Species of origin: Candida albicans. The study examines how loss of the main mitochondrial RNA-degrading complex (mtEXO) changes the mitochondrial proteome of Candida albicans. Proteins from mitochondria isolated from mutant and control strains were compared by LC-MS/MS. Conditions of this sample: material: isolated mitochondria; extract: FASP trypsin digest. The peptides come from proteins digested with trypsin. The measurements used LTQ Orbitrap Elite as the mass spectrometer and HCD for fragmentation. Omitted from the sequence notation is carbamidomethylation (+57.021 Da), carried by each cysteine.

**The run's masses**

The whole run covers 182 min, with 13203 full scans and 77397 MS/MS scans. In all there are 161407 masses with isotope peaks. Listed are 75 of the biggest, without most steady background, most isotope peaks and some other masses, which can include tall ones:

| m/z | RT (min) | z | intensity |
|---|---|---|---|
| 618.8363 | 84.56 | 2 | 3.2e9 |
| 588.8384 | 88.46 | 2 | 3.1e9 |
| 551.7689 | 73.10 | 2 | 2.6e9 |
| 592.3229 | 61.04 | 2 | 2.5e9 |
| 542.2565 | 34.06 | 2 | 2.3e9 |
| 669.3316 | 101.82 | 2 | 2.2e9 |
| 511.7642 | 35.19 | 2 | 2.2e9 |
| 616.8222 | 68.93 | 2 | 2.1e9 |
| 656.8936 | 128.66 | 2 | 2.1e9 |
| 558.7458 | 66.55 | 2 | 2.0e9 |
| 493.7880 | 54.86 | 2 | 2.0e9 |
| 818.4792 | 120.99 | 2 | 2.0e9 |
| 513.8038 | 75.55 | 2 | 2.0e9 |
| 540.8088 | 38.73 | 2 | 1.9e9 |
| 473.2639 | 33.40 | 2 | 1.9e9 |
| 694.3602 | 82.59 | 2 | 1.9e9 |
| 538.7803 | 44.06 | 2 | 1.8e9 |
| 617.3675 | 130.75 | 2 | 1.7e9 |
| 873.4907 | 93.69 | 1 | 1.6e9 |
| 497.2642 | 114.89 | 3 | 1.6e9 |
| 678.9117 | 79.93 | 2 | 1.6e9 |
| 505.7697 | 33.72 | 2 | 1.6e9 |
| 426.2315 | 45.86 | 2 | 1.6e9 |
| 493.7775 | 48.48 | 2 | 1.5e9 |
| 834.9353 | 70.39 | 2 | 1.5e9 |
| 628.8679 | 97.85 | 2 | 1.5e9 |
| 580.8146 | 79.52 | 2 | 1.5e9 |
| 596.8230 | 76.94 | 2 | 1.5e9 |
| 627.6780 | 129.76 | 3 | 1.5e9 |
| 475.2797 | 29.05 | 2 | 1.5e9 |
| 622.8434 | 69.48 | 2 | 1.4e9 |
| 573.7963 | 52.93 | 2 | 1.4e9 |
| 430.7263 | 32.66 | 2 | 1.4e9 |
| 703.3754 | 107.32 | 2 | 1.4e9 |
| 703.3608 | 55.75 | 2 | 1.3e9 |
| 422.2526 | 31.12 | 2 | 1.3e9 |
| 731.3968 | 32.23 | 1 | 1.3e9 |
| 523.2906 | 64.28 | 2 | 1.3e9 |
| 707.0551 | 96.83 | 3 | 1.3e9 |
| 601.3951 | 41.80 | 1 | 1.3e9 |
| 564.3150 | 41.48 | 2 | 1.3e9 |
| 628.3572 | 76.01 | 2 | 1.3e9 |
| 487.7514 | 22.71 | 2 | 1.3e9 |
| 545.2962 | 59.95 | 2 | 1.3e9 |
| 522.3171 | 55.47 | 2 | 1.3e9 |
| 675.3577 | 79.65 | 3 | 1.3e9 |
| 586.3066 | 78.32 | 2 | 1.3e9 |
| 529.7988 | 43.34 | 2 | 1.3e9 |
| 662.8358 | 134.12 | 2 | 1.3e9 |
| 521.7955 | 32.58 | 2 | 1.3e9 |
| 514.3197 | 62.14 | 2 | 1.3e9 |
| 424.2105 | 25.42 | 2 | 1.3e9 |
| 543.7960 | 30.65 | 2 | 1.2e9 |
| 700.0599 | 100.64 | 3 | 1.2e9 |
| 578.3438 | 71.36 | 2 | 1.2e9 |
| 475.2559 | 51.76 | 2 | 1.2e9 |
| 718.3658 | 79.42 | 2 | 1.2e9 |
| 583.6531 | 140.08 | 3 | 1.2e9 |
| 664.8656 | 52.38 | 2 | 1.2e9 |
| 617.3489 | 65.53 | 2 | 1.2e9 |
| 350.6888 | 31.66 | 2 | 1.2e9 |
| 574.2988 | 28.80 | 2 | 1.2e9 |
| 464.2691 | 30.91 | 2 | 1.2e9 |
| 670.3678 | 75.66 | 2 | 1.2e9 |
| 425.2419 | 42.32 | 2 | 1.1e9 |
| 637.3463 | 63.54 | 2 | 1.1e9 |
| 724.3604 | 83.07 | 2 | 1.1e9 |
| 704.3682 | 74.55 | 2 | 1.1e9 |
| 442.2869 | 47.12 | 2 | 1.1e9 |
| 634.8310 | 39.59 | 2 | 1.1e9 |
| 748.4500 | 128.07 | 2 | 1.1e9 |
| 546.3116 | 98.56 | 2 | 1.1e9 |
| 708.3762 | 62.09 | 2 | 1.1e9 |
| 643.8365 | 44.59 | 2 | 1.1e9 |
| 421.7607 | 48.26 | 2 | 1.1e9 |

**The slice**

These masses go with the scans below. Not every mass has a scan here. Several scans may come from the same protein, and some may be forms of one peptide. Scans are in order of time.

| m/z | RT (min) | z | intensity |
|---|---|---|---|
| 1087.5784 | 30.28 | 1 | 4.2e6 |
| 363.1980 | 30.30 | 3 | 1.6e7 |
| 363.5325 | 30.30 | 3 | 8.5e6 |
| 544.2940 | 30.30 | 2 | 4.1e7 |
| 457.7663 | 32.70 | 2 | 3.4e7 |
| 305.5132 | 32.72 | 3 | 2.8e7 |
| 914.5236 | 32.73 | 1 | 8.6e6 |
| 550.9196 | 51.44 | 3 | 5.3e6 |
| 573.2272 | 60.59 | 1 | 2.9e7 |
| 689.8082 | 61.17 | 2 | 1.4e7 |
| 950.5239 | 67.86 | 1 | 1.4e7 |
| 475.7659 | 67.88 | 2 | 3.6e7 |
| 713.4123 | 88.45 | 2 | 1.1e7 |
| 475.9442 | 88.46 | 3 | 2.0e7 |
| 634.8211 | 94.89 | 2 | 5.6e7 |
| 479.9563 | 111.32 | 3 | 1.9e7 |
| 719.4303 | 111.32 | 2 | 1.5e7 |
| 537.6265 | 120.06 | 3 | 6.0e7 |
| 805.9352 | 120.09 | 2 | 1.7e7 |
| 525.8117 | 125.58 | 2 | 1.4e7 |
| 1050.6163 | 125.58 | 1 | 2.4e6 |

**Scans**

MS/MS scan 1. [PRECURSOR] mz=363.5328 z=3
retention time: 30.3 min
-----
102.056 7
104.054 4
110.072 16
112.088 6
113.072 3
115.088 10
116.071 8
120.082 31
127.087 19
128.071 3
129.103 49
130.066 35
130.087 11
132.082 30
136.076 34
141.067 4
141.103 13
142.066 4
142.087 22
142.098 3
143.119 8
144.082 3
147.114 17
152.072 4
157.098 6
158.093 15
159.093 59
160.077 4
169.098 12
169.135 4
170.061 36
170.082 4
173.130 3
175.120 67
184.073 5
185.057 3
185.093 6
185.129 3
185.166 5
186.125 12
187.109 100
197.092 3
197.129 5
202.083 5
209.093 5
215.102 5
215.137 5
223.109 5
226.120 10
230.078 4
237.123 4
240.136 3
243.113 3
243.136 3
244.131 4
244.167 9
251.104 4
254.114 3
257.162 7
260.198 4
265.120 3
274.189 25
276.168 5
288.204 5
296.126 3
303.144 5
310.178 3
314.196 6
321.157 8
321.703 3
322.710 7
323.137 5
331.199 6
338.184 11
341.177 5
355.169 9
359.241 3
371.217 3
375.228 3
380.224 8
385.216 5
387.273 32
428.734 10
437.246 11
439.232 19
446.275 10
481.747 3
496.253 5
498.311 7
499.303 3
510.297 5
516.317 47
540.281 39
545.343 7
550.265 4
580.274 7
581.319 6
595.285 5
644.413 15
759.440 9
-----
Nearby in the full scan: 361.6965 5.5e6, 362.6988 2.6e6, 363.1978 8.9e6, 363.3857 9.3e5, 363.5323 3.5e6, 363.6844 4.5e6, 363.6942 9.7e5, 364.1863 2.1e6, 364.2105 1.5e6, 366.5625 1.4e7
Putative peptide: DVNDKELVR as its M+1 isotope
How sure: 99%
Peak assignments: 102.056 -> imm E, 112.088 -> imm R-NH3, 158.093 -> y1-NH3+, 175.120 -> y1+, 187.109 -> a2+, 197.092 -> b2-H2O+, 215.102 -> b2+, 257.162 -> y2-NH3+, 274.189 -> y2+, 314.196 -> y5-NH3++, 322.710 -> y5++, 371.217 -> y6-H2O++, 380.224 -> y6++, 387.273 -> y3+, 428.734 -> y7-NH3++, 437.246 -> y7++, 498.311 -> y4-H2O+, 516.317 -> y4+, 644.413 -> y5+, 759.440 -> y6+

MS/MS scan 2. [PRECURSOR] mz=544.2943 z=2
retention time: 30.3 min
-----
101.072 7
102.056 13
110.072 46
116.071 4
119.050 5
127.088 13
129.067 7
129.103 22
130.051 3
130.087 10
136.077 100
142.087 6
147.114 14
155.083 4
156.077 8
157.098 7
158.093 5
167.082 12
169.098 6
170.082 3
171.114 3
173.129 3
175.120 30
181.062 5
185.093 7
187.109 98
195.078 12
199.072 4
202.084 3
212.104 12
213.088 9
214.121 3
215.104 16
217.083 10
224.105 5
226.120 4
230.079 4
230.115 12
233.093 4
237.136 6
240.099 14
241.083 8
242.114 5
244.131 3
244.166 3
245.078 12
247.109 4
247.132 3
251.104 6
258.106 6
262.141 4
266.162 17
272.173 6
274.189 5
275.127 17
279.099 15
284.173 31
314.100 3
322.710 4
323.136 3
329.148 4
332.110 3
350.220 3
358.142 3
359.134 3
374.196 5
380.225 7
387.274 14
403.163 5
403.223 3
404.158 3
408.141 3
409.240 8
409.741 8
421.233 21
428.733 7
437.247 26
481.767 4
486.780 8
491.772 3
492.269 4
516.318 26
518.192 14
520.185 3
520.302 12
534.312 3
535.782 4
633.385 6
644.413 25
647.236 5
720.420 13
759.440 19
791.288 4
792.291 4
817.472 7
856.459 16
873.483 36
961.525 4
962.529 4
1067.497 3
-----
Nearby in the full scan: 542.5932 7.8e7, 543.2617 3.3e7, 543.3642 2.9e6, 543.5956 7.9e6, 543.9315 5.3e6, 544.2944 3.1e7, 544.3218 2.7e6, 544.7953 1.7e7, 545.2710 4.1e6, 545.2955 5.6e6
Putative peptide: DVNDKELVR
How sure: 99%
Peak assignments: 102.056 -> imm E, 158.093 -> y1-NH3+, 175.120 -> y1+, 187.109 -> a2+, 215.104 -> b2+, 274.189 -> y2+, 322.710 -> y5++, 329.148 -> b3+, 380.225 -> y6++, 387.274 -> y3+, 428.733 -> y7-NH3++, 437.247 -> y7++, 486.780 -> y8++, 516.318 -> y4+, 535.782 -> p-NH3++, 644.413 -> y5+, 759.440 -> y6+, 856.459 -> y7-NH3+, 873.483 -> y7+

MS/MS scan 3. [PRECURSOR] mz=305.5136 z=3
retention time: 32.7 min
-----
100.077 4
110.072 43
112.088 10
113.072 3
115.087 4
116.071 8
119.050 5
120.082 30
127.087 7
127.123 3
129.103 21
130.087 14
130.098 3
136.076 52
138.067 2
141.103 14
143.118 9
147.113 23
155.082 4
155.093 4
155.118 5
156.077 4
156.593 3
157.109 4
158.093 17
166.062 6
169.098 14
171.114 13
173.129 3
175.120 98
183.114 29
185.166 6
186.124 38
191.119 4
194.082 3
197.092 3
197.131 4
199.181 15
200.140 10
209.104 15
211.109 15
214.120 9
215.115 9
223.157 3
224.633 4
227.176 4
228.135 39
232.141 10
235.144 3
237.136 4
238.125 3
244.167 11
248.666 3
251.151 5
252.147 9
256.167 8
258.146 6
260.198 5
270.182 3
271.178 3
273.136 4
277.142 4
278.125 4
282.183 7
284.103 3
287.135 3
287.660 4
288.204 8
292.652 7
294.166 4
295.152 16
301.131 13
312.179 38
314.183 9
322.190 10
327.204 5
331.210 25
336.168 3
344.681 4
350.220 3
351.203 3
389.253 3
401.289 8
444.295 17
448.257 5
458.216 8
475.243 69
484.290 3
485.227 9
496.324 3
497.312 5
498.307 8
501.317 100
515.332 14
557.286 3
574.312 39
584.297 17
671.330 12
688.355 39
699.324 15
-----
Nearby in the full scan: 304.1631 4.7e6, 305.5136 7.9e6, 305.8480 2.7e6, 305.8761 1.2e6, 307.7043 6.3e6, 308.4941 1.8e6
Putative peptide: ILNVYHR
How sure: 99%
Peak assignments: 110.072 -> imm H, 112.088 -> imm R-NH3, 136.076 -> imm Y, 156.593 -> y2++, 157.109 -> y1-H2O+, 158.093 -> y1-NH3+, 175.120 -> y1+, 199.181 -> a2+, 227.176 -> b2+, 238.125 -> y3++, 287.660 -> y4++, 295.152 -> y2-NH3+, 312.179 -> y2+, 327.204 -> int LNV, 336.168 -> y5-NH3++, 344.681 -> y5++, 458.216 -> y3-NH3+, 475.243 -> y3+, 557.286 -> y4-NH3+, 574.312 -> y4+, 671.330 -> y5-NH3+, 688.355 -> y5+

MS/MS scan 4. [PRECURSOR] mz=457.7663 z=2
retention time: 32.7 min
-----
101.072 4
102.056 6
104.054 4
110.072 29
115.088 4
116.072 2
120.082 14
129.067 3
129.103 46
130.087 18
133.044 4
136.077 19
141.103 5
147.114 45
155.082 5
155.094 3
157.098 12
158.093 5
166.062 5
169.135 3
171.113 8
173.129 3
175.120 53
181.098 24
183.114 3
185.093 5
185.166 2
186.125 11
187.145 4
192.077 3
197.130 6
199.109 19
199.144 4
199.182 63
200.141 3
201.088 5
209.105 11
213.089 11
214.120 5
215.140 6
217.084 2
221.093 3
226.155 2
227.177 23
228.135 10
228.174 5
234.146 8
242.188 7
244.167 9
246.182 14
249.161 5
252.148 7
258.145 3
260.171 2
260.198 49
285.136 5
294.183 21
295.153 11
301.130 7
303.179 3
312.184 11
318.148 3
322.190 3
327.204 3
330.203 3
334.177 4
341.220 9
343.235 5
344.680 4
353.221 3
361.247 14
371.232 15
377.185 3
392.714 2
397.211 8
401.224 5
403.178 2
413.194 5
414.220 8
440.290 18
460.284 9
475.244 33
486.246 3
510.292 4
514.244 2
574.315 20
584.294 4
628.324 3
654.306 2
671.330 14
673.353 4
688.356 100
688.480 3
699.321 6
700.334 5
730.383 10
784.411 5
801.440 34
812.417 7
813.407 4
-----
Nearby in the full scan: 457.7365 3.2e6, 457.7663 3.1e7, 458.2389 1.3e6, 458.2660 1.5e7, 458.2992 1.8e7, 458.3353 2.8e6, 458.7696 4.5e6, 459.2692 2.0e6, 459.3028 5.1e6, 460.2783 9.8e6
The same neutral mass as scan 3, at another charge and at about the same time. Recurring here: scan 3's b2+, y1+, y3+, y4+, y5+ and y5++.
Putative peptide: ILNVYHR
How sure: 99%
Peak assignments: 110.072 -> imm H, 136.077 -> imm Y, 158.093 -> y1-NH3+, 175.120 -> y1+, 186.125 -> int NV-CO, 199.182 -> a2+, 200.141 -> int LN-CO, 214.120 -> int NV, 227.177 -> b2+, 228.135 -> int LN, 295.153 -> y2-NH3+, 301.130 -> int YH, 327.204 -> int LNV, 341.220 -> b3+, 344.680 -> y5++, 377.185 -> int NVY, 392.714 -> y6-NH3++, 401.224 -> y6++, 440.290 -> b4+, 475.244 -> y3+, 514.244 -> int NVYH, 574.315 -> y4+, 671.330 -> y5-NH3+, 688.356 -> y5+, 784.411 -> y6-NH3+, 801.440 -> y6+

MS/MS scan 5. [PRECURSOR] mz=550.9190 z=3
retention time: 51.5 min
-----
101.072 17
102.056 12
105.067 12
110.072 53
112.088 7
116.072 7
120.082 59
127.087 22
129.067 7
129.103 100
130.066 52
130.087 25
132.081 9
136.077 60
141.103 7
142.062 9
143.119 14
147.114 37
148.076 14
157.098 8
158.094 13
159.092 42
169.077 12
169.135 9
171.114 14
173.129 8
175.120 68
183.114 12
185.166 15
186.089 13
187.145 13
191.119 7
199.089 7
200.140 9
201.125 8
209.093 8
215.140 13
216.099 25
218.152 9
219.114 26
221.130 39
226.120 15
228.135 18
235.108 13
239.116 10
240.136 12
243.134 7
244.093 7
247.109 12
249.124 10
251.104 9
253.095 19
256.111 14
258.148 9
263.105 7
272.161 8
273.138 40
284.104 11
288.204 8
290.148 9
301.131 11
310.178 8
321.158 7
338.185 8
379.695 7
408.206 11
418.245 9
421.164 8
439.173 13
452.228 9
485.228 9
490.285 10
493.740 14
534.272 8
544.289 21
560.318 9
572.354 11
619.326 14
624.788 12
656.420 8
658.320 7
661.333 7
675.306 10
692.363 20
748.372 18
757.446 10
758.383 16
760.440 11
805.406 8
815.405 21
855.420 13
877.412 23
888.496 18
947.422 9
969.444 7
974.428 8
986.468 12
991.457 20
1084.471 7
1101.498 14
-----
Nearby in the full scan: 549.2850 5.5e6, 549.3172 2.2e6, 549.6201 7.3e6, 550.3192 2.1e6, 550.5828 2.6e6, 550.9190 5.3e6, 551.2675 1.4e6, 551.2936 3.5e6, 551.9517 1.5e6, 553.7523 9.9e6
Putative peptide: NWTFDGNGPNEKDR as its M+1 isotope
How sure: 99%
Peak assignments: 102.056 -> imm E, 112.088 -> imm R-NH3, 120.082 -> imm F, 158.094 -> y1-NH3+, 159.092 -> imm W, 175.120 -> y1+, 273.138 -> a2+, 284.104 -> b2-NH3+, 290.148 -> y2+, 301.131 -> b2+, 379.695 -> y6++, 408.206 -> y7++, 418.245 -> y3+, 485.228 -> y9-NH3++, 493.740 -> y9++, 624.788 -> y11++, 661.333 -> y5+, 675.306 -> y12++, 758.383 -> y6+, 815.405 -> y7+, 969.444 -> y9-NH3+, 986.468 -> y9+, 1084.471 -> y10-NH3+, 1101.498 -> y10+

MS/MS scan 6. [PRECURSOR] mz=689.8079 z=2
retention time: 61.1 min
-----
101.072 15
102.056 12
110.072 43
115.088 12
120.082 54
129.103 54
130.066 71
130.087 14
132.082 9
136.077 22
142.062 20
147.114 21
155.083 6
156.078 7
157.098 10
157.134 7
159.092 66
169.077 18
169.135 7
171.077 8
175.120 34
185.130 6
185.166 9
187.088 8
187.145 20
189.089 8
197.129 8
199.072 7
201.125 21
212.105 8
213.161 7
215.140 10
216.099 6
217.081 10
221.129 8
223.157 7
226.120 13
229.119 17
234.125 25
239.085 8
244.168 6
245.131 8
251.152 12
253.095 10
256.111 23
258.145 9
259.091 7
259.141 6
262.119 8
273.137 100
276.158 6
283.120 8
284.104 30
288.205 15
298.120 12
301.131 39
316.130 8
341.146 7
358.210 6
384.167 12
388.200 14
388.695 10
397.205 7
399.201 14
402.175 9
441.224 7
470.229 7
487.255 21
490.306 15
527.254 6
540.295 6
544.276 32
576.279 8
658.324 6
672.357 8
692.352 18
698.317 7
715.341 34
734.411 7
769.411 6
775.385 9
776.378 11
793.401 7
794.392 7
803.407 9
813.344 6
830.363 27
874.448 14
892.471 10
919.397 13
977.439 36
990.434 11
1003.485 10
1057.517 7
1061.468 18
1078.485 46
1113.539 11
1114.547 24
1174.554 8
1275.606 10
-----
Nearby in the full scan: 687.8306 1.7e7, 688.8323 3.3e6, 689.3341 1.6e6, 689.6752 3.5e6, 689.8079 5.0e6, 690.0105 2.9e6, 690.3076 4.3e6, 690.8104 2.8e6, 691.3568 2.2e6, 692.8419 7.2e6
Putative peptide: NWTFDGNGPNEK
How sure: 99%
Peak assignments: 102.056 -> imm E, 120.082 -> imm F, 129.103 -> y1-H2O+, 130.087 -> y1-NH3+, 147.114 -> y1+, 159.092 -> imm W, 258.145 -> y2-H2O+, 273.137 -> a2+, 276.158 -> y2+, 283.120 -> b2-H2O+, 284.104 -> b2-NH3+, 301.131 -> b2+, 341.146 -> int PNE, 384.167 -> b3-H2O+, 402.175 -> b3+, 470.229 -> y4-NH3+, 487.255 -> y4+, 527.254 -> y5-NH3+, 544.276 -> y5+, 658.324 -> y6+, 698.317 -> y7-NH3+, 715.341 -> y7+, 813.344 -> y8-NH3+, 830.363 -> y8+, 977.439 -> y9+, 1061.468 -> y10-NH3+, 1078.485 -> y10+

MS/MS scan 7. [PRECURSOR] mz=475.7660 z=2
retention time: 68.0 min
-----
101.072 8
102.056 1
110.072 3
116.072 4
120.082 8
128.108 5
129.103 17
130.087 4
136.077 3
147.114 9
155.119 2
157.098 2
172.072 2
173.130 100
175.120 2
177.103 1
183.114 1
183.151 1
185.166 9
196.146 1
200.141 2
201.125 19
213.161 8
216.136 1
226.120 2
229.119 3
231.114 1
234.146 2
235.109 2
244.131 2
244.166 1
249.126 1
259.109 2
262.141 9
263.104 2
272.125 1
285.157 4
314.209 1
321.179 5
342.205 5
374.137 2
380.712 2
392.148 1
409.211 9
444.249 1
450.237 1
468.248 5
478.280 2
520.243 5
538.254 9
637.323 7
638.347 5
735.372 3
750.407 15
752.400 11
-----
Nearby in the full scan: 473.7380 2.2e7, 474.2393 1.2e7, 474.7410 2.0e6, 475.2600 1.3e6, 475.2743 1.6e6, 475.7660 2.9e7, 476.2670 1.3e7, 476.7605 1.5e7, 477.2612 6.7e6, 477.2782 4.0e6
Putative peptide: TVLVEFDK
How sure: 99%
Peak assignments: 102.056 -> imm E, 120.082 -> imm F, 129.103 -> y1-H2O+, 130.087 -> y1-NH3+, 147.114 -> y1+, 173.130 -> a2+, 183.114 -> b2-H2O+, 185.166 -> int VL-CO, 201.125 -> b2+, 213.161 -> int VL, 229.119 -> int VE, 235.109 -> int FD-CO, 244.131 -> y2-H2O+, 262.141 -> y2+, 263.104 -> int FD, 314.209 -> b3+, 342.205 -> int LVE, 374.137 -> int EFD-H2O, 392.148 -> int EFD, 409.211 -> y3+, 520.243 -> y4-H2O+, 538.254 -> y4+, 637.323 -> y5+, 750.407 -> y6+

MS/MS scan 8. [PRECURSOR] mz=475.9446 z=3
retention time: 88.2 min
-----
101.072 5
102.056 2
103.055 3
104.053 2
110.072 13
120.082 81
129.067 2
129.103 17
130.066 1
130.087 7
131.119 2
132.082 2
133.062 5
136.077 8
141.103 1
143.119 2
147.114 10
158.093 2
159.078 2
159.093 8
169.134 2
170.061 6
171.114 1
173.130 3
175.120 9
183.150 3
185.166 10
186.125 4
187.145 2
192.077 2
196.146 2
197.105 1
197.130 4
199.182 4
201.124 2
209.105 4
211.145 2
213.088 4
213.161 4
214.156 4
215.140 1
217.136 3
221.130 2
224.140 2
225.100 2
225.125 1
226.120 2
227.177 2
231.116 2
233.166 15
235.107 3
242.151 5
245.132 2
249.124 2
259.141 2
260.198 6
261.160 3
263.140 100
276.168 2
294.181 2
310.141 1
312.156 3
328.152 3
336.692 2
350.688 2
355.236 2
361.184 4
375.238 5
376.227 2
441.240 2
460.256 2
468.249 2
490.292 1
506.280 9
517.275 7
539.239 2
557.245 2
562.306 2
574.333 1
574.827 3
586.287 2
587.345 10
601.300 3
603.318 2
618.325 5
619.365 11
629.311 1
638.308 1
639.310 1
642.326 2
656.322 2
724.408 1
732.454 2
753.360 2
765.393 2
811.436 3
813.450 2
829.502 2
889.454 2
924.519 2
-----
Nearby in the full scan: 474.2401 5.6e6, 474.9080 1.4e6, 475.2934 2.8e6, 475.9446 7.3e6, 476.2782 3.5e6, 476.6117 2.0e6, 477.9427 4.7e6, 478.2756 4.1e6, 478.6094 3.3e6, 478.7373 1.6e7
Putative peptide: FLQLLSHPTELK
How sure: 99%
Peak assignments: 101.072 -> imm Q, 102.056 -> imm E, 110.072 -> imm H, 120.082 -> imm F, 129.103 -> y1-H2O+, 130.087 -> y1-NH3+, 147.114 -> y1+, 233.166 -> a2+, 260.198 -> y2+, 261.160 -> b2+, 310.141 -> int PTE-H2O, 328.152 -> int PTE, 355.236 -> int LQL, 441.240 -> int PTEL, 460.256 -> b8-NH3++, 490.292 -> y4+, 574.333 -> y10-H2O++, 574.827 -> y10-NH3++, 587.345 -> y5+, 724.408 -> y6+, 811.436 -> y7+, 924.519 -> y8+

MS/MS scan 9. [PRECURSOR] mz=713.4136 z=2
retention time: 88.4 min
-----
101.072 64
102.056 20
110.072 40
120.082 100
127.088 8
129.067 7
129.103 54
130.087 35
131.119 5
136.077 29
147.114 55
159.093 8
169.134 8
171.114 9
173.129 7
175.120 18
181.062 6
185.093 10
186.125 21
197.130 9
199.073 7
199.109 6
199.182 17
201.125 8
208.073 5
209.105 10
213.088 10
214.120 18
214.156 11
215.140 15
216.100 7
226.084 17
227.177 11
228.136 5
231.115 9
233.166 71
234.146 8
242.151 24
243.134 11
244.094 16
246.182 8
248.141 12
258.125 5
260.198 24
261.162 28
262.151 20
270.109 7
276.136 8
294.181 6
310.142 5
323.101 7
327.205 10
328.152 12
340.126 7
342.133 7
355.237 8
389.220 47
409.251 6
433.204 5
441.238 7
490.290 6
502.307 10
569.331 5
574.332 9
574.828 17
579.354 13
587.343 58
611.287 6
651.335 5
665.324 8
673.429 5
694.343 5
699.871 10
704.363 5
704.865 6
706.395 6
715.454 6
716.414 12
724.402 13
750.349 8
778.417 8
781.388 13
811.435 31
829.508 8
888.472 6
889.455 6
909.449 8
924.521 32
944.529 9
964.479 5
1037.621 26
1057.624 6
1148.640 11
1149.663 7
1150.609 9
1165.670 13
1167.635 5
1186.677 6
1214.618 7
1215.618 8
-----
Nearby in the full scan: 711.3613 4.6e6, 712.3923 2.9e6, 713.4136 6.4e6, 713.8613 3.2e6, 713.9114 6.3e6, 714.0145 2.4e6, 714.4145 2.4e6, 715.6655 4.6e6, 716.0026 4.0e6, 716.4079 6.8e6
Same neutral mass as scan 8, in a different charge state and at about the same time. Shared peaks include that scan's b2+, y1+, y2+, y4+, y5+, y6+, y7+ and y8+.
Putative peptide: FLQLLSHPTELK
How sure: 99%
Peak assignments: 101.072 -> imm Q, 102.056 -> imm E, 110.072 -> imm H, 120.082 -> imm F, 129.103 -> y1-H2O+, 130.087 -> y1-NH3+, 147.114 -> y1+, 171.114 -> int PT-CO, 173.129 -> int LS-CO, 199.109 -> int PT, 199.182 -> int LL-CO, 201.125 -> int LS, 214.156 -> int LQ-CO, 215.140 -> int EL-CO, 227.177 -> int LL, 233.166 -> a2+, 242.151 -> int LQ, 243.134 -> int EL, 260.198 -> y2+, 261.162 -> b2+, 310.142 -> int PTE-H2O, 328.152 -> int PTE, 355.237 -> int LQL, 389.220 -> b3+, 441.238 -> int PTEL, 490.290 -> y4+, 502.307 -> b4+, 569.331 -> y5-H2O+, 574.332 -> y10-H2O++, 574.828 -> y10-NH3++, 587.343 -> y5+, 706.395 -> y6-H2O+, 724.402 -> y6+, 811.435 -> y7+, 924.521 -> y8+, 1148.640 -> y10-NH3+, 1165.670 -> y10+

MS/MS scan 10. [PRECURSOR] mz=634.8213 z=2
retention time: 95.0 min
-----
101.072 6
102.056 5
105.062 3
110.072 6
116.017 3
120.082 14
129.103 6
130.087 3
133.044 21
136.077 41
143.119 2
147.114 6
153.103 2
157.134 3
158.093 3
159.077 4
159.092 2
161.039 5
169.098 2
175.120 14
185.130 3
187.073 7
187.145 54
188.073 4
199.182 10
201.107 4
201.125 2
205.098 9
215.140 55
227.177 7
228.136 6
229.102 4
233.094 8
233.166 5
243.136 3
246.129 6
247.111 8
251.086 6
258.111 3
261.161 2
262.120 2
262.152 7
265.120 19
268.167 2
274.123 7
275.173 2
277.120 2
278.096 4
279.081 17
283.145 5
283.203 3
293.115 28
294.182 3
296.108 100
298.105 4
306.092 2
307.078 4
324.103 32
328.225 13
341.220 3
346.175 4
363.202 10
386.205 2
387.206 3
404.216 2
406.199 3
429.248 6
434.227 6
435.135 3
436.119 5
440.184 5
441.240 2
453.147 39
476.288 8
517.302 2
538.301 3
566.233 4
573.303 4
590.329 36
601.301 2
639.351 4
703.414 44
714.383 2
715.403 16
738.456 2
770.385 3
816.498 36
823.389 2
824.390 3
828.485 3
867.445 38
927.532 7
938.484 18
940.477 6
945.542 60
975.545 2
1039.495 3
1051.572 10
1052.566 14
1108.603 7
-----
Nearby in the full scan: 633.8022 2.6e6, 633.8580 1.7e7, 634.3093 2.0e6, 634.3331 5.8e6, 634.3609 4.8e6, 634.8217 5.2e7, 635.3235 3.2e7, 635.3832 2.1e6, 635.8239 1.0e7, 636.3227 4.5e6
Putative peptide: CYELLNLTSR
How sure: 99%
Peak assignments: 102.056 -> imm E, 133.044 -> a1+, 136.077 -> imm Y, 158.093 -> y1-NH3+, 175.120 -> y1+, 199.182 -> int LL-CO, 227.177 -> int LL, 228.136 -> int LN, 243.136 -> int EL, 262.152 -> y2+, 265.120 -> int YE-CO, 293.115 -> int YE, 296.108 -> a2+, 306.092 -> b2-H2O+, 324.103 -> b2+, 341.220 -> int LLN, 346.175 -> y3-NH3+, 363.202 -> y3+, 406.199 -> int YEL, 435.135 -> b3-H2O+, 453.147 -> b3+, 476.288 -> y4+, 566.233 -> b4+, 573.303 -> y5-NH3+, 590.329 -> y5+, 703.414 -> y6+, 816.498 -> y7+, 927.532 -> y8-H2O+, 945.542 -> y8+, 1108.603 -> y9+
Likely also present: TLIAPMTSIYR, 2+, precursor 633.36. Ions: 215.140 -> b2+, 328.225 -> b3+, 538.301 -> y4+, 639.351 -> y5+, 867.445 -> y7+, 938.484 -> y8+, 1051.572 -> y9+

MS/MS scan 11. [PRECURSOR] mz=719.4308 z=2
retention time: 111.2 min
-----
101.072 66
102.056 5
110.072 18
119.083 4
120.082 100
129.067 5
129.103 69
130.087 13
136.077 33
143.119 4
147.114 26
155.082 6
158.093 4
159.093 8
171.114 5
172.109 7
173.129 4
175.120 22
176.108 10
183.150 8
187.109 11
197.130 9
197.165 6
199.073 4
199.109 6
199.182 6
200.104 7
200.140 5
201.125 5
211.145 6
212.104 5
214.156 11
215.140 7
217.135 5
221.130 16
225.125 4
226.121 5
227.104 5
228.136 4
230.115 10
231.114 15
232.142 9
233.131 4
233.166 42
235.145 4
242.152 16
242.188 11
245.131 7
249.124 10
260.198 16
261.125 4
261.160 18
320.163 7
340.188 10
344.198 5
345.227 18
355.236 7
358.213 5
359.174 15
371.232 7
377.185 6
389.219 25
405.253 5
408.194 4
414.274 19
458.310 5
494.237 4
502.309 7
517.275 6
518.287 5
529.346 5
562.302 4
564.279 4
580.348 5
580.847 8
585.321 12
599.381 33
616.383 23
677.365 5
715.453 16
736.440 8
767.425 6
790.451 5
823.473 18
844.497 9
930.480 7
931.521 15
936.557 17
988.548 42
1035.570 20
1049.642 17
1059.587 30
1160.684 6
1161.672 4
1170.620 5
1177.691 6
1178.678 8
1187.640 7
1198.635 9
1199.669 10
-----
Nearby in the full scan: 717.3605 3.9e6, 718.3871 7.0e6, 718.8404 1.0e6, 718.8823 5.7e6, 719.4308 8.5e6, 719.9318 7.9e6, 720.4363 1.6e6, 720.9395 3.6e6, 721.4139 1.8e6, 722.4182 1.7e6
Putative peptide: FLQLLSHPIELK
How sure: 99%
Peak assignments: 101.072 -> imm Q, 102.056 -> imm E, 110.072 -> imm H, 120.082 -> imm F, 129.103 -> y1-H2O+, 130.087 -> y1-NH3+, 147.114 -> y1+, 233.166 -> a2+, 242.188 -> y2-H2O+, 260.198 -> y2+, 261.160 -> b2+, 340.188 -> int PIE, 355.236 -> int LQL, 371.232 -> y3-H2O+, 389.219 -> b3+, 502.309 -> b4+, 580.348 -> y10-H2O++, 580.847 -> y10-NH3++, 599.381 -> y5+, 736.440 -> y6+, 823.473 -> y7+, 936.557 -> y8+, 1049.642 -> y9+, 1160.684 -> y10-NH3+, 1177.691 -> y10+

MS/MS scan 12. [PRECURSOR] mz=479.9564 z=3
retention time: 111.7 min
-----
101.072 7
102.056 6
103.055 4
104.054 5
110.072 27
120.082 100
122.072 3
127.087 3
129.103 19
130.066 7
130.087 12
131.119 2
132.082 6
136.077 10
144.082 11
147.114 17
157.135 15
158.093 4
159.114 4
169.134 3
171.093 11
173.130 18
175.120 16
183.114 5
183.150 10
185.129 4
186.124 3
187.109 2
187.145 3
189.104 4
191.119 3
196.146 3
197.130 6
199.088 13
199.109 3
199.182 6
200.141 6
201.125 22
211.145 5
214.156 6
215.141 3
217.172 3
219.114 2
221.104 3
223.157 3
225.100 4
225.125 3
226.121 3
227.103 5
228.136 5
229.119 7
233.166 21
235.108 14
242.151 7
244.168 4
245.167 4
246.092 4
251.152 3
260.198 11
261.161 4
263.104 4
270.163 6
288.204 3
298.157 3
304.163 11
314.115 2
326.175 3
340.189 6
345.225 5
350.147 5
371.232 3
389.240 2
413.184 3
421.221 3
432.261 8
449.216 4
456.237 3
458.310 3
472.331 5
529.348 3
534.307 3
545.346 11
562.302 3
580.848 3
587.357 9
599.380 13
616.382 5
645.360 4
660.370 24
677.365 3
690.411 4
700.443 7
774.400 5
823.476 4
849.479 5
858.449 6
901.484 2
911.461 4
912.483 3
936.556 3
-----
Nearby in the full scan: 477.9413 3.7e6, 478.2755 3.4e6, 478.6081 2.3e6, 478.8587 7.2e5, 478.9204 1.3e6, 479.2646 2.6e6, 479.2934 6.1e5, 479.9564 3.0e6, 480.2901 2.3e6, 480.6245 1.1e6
Same neutral mass as scan 11, at another charge. The peaks in common include that scan's b2+, y1+, y2+, y5+, y7+ and y8+.
Putative peptide: FLQLLSHPIELK
How sure: 99%
Peak assignments: 101.072 -> imm Q, 102.056 -> imm E, 110.072 -> imm H, 120.082 -> imm F, 129.103 -> y1-H2O+, 130.087 -> y1-NH3+, 147.114 -> y1+, 233.166 -> a2+, 260.198 -> y2+, 261.161 -> b2+, 340.189 -> int PIE, 371.232 -> y3-H2O+, 389.240 -> y3+, 599.380 -> y5+, 823.476 -> y7+, 936.556 -> y8+

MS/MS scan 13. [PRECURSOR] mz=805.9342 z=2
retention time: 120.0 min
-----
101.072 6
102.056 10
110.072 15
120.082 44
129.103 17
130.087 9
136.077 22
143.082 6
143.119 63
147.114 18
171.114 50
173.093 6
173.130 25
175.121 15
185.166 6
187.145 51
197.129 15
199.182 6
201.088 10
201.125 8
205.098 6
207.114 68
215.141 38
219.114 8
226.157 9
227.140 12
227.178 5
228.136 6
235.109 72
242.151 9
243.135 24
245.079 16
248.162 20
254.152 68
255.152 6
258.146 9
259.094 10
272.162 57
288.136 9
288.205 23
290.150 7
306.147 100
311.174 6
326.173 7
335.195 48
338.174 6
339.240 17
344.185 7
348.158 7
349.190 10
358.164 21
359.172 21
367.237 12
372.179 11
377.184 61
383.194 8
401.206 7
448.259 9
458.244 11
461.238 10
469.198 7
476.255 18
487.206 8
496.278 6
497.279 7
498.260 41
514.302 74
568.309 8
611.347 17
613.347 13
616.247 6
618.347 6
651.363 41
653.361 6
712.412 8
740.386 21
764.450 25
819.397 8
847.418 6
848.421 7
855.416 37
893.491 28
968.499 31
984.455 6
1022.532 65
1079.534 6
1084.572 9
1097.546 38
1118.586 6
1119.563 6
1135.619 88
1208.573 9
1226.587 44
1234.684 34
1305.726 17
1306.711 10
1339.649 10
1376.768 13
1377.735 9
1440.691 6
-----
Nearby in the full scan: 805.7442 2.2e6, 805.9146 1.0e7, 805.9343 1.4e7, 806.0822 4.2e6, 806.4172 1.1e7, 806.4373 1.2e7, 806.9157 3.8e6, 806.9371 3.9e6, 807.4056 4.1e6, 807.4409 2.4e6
Putative peptide: SFAAVIEELHPELR
How sure: 99%
Peak assignments: 102.056 -> imm E, 110.072 -> imm H, 120.082 -> imm F, 143.082 -> int AA, 143.119 -> int AV-CO, 171.114 -> int AV, 175.121 -> y1+, 207.114 -> a2+, 215.141 -> int IE-CO, 219.114 -> int FA, 235.109 -> b2+, 242.151 -> int AAV, 243.135 -> int IE, 259.094 -> int EE, 288.136 -> b3-H2O+, 288.205 -> y2+, 290.150 -> int FAA, 306.147 -> b3+, 349.190 -> a4+, 359.172 -> b4-H2O+, 372.179 -> int IEE, 377.184 -> b4+, 448.259 -> a5+, 458.244 -> b5-H2O+, 476.255 -> b5+, 497.279 -> y4-NH3+, 514.302 -> y4+, 568.309 -> y9++, 651.363 -> y5+, 653.361 -> y11++, 764.450 -> y6+, 847.418 -> b8+, 848.421 -> b8+ isotope, 893.491 -> y7+, 1022.532 -> y8+, 1118.586 -> y9-NH3+, 1135.619 -> y9+, 1234.684 -> y10+, 1305.726 -> y11+, 1376.768 -> y12+

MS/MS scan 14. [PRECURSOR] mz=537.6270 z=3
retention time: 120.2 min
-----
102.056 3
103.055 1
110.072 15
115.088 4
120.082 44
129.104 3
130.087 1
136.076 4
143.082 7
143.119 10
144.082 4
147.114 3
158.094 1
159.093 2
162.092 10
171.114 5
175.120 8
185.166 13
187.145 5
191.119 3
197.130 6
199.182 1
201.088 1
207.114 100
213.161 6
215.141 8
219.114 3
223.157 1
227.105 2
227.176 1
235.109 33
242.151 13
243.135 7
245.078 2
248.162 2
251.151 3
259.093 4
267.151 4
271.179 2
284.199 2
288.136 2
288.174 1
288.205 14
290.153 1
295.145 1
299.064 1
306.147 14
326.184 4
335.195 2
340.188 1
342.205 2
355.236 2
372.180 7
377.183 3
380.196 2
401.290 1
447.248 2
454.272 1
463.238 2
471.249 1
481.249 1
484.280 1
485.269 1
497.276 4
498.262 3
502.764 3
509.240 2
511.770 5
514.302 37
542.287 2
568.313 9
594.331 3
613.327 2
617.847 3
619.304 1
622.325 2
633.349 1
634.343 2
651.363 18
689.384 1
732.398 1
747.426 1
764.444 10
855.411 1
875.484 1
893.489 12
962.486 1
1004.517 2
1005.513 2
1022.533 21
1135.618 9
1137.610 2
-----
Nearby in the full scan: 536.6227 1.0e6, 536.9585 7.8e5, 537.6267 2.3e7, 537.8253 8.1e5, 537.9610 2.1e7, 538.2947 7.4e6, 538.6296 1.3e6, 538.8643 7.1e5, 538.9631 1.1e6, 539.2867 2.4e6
The same neutral mass as scan 13, in a different charge state and at about the same time. Shared peaks include scan 13's y2+, y4+, y5+, y6+, y7+, y8+, y9+ and y9++.
Putative peptide: SFAAVIEELHPELR
How sure: 99%
Peak assignments: 102.056 -> imm E, 110.072 -> imm H, 115.088 -> int AA-CO, 120.082 -> imm F, 143.082 -> int AA, 143.119 -> int AV-CO, 158.094 -> y1-NH3+, 171.114 -> int AV, 175.120 -> y1+, 185.166 -> int VI-CO, 191.119 -> int FA-CO, 207.114 -> a2+, 213.161 -> int VI, 215.141 -> int IE-CO, 219.114 -> int FA, 223.157 -> int LH-CO, 227.105 -> int PE, 235.109 -> b2+, 242.151 -> int AAV, 243.135 -> int IE, 251.151 -> int LH, 259.093 -> int EE, 271.179 -> y2-NH3+, 284.199 -> int AVI, 288.136 -> b3-H2O+, 288.205 -> y2+, 290.153 -> int FAA, 306.147 -> b3+, 326.184 -> y5++, 340.188 -> int PEL, 342.205 -> int VIE, 355.236 -> int AAVI, 372.180 -> int IEE, 377.183 -> b4+, 380.196 -> int ELH, 447.248 -> y7++, 471.249 -> int VIEE, 497.276 -> y4-NH3+, 502.764 -> y8-H2O++, 509.240 -> int EELH, 511.770 -> y8++, 514.302 -> y4+, 568.313 -> y9++, 617.847 -> y10++, 633.349 -> y5-H2O+, 651.363 -> y5+, 747.426 -> y6-NH3+, 764.444 -> y6+, 875.484 -> y7-H2O+, 893.489 -> y7+, 1004.517 -> y8-H2O+, 1005.513 -> y8-NH3+, 1022.533 -> y8+, 1135.618 -> y9+

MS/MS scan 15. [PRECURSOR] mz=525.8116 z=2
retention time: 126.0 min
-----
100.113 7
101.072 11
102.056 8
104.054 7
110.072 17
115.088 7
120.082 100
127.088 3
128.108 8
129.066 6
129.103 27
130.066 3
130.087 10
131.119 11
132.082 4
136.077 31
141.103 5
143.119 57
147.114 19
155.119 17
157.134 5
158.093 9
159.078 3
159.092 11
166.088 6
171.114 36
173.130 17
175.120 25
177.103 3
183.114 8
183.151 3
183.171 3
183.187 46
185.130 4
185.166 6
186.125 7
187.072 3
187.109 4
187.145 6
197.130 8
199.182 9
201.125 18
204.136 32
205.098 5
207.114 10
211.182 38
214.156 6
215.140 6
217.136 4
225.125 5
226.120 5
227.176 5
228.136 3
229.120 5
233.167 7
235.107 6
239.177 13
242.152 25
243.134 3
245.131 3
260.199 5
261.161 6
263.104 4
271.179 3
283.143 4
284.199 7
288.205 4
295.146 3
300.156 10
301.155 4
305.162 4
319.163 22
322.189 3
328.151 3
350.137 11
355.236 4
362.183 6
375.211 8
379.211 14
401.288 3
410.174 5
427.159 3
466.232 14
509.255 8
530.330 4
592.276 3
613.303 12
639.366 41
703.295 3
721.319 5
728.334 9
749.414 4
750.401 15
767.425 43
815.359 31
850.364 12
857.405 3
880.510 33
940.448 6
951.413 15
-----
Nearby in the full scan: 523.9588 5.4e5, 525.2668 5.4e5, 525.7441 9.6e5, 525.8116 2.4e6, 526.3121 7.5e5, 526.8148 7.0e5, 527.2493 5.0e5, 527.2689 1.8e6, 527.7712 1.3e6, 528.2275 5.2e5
Putative peptide: AVIQLFGFR
How sure: 99%
Peak assignments: 101.072 -> imm Q, 120.082 -> imm F, 143.119 -> a2+, 158.093 -> y1-NH3+, 171.114 -> b2+, 175.120 -> y1+, 284.199 -> b3+, 305.162 -> y2-NH3+, 322.189 -> y2+, 355.236 -> int IQL, 362.183 -> y3-NH3+, 379.211 -> y3+, 509.255 -> y4-NH3+, 639.366 -> y5+, 750.401 -> y6-NH3+, 767.425 -> y6+, 880.510 -> y7+

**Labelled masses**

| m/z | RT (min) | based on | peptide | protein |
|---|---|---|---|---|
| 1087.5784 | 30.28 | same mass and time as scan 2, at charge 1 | DVNDKELVR | ERG9 |
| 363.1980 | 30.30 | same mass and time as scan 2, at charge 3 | DVNDKELVR | ERG9 |
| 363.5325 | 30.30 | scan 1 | DVNDKELVR as its M+1 isotope | ERG9 |
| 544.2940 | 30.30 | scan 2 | DVNDKELVR | ERG9 |
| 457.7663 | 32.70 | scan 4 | ILNVYHR | ERG9 |
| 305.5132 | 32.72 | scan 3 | ILNVYHR | ERG9 |
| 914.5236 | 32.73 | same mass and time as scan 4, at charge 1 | ILNVYHR | ERG9 |
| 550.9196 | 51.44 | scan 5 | NWTFDGNGPNEKDR as its M+1 isotope | ERG9 |
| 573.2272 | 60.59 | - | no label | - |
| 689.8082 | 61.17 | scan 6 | NWTFDGNGPNEK | ERG9 |
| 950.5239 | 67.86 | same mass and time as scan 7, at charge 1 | TVLVEFDK | ERG9 |
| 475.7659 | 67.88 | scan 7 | TVLVEFDK | ERG9 |
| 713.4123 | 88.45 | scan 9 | FLQLLSHPTELK | a variant or close relative of ERG9 |
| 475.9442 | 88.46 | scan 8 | FLQLLSHPTELK | a variant or close relative of ERG9 |
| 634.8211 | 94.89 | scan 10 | CYELLNLTSR | ERG9 |
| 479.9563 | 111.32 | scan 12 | FLQLLSHPIELK | ERG9 |
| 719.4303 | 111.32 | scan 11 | FLQLLSHPIELK | ERG9 |
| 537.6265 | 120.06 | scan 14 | SFAAVIEELHPELR | ERG9 |
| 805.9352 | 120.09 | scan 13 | SFAAVIEELHPELR | ERG9 |
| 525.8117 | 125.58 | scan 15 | AVIQLFGFR | ERG9 |
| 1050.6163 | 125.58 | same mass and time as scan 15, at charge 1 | AVIQLFGFR | ERG9 |

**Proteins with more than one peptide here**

- Scans 1, 2, 3, 4, 5, 6, 7, 8, 9, 10, 11, 12, 13, 14 and 15: 10 peptides of Squalene synthase ERG9 (ERG9, A0A1D8PI71) or of its close relatives.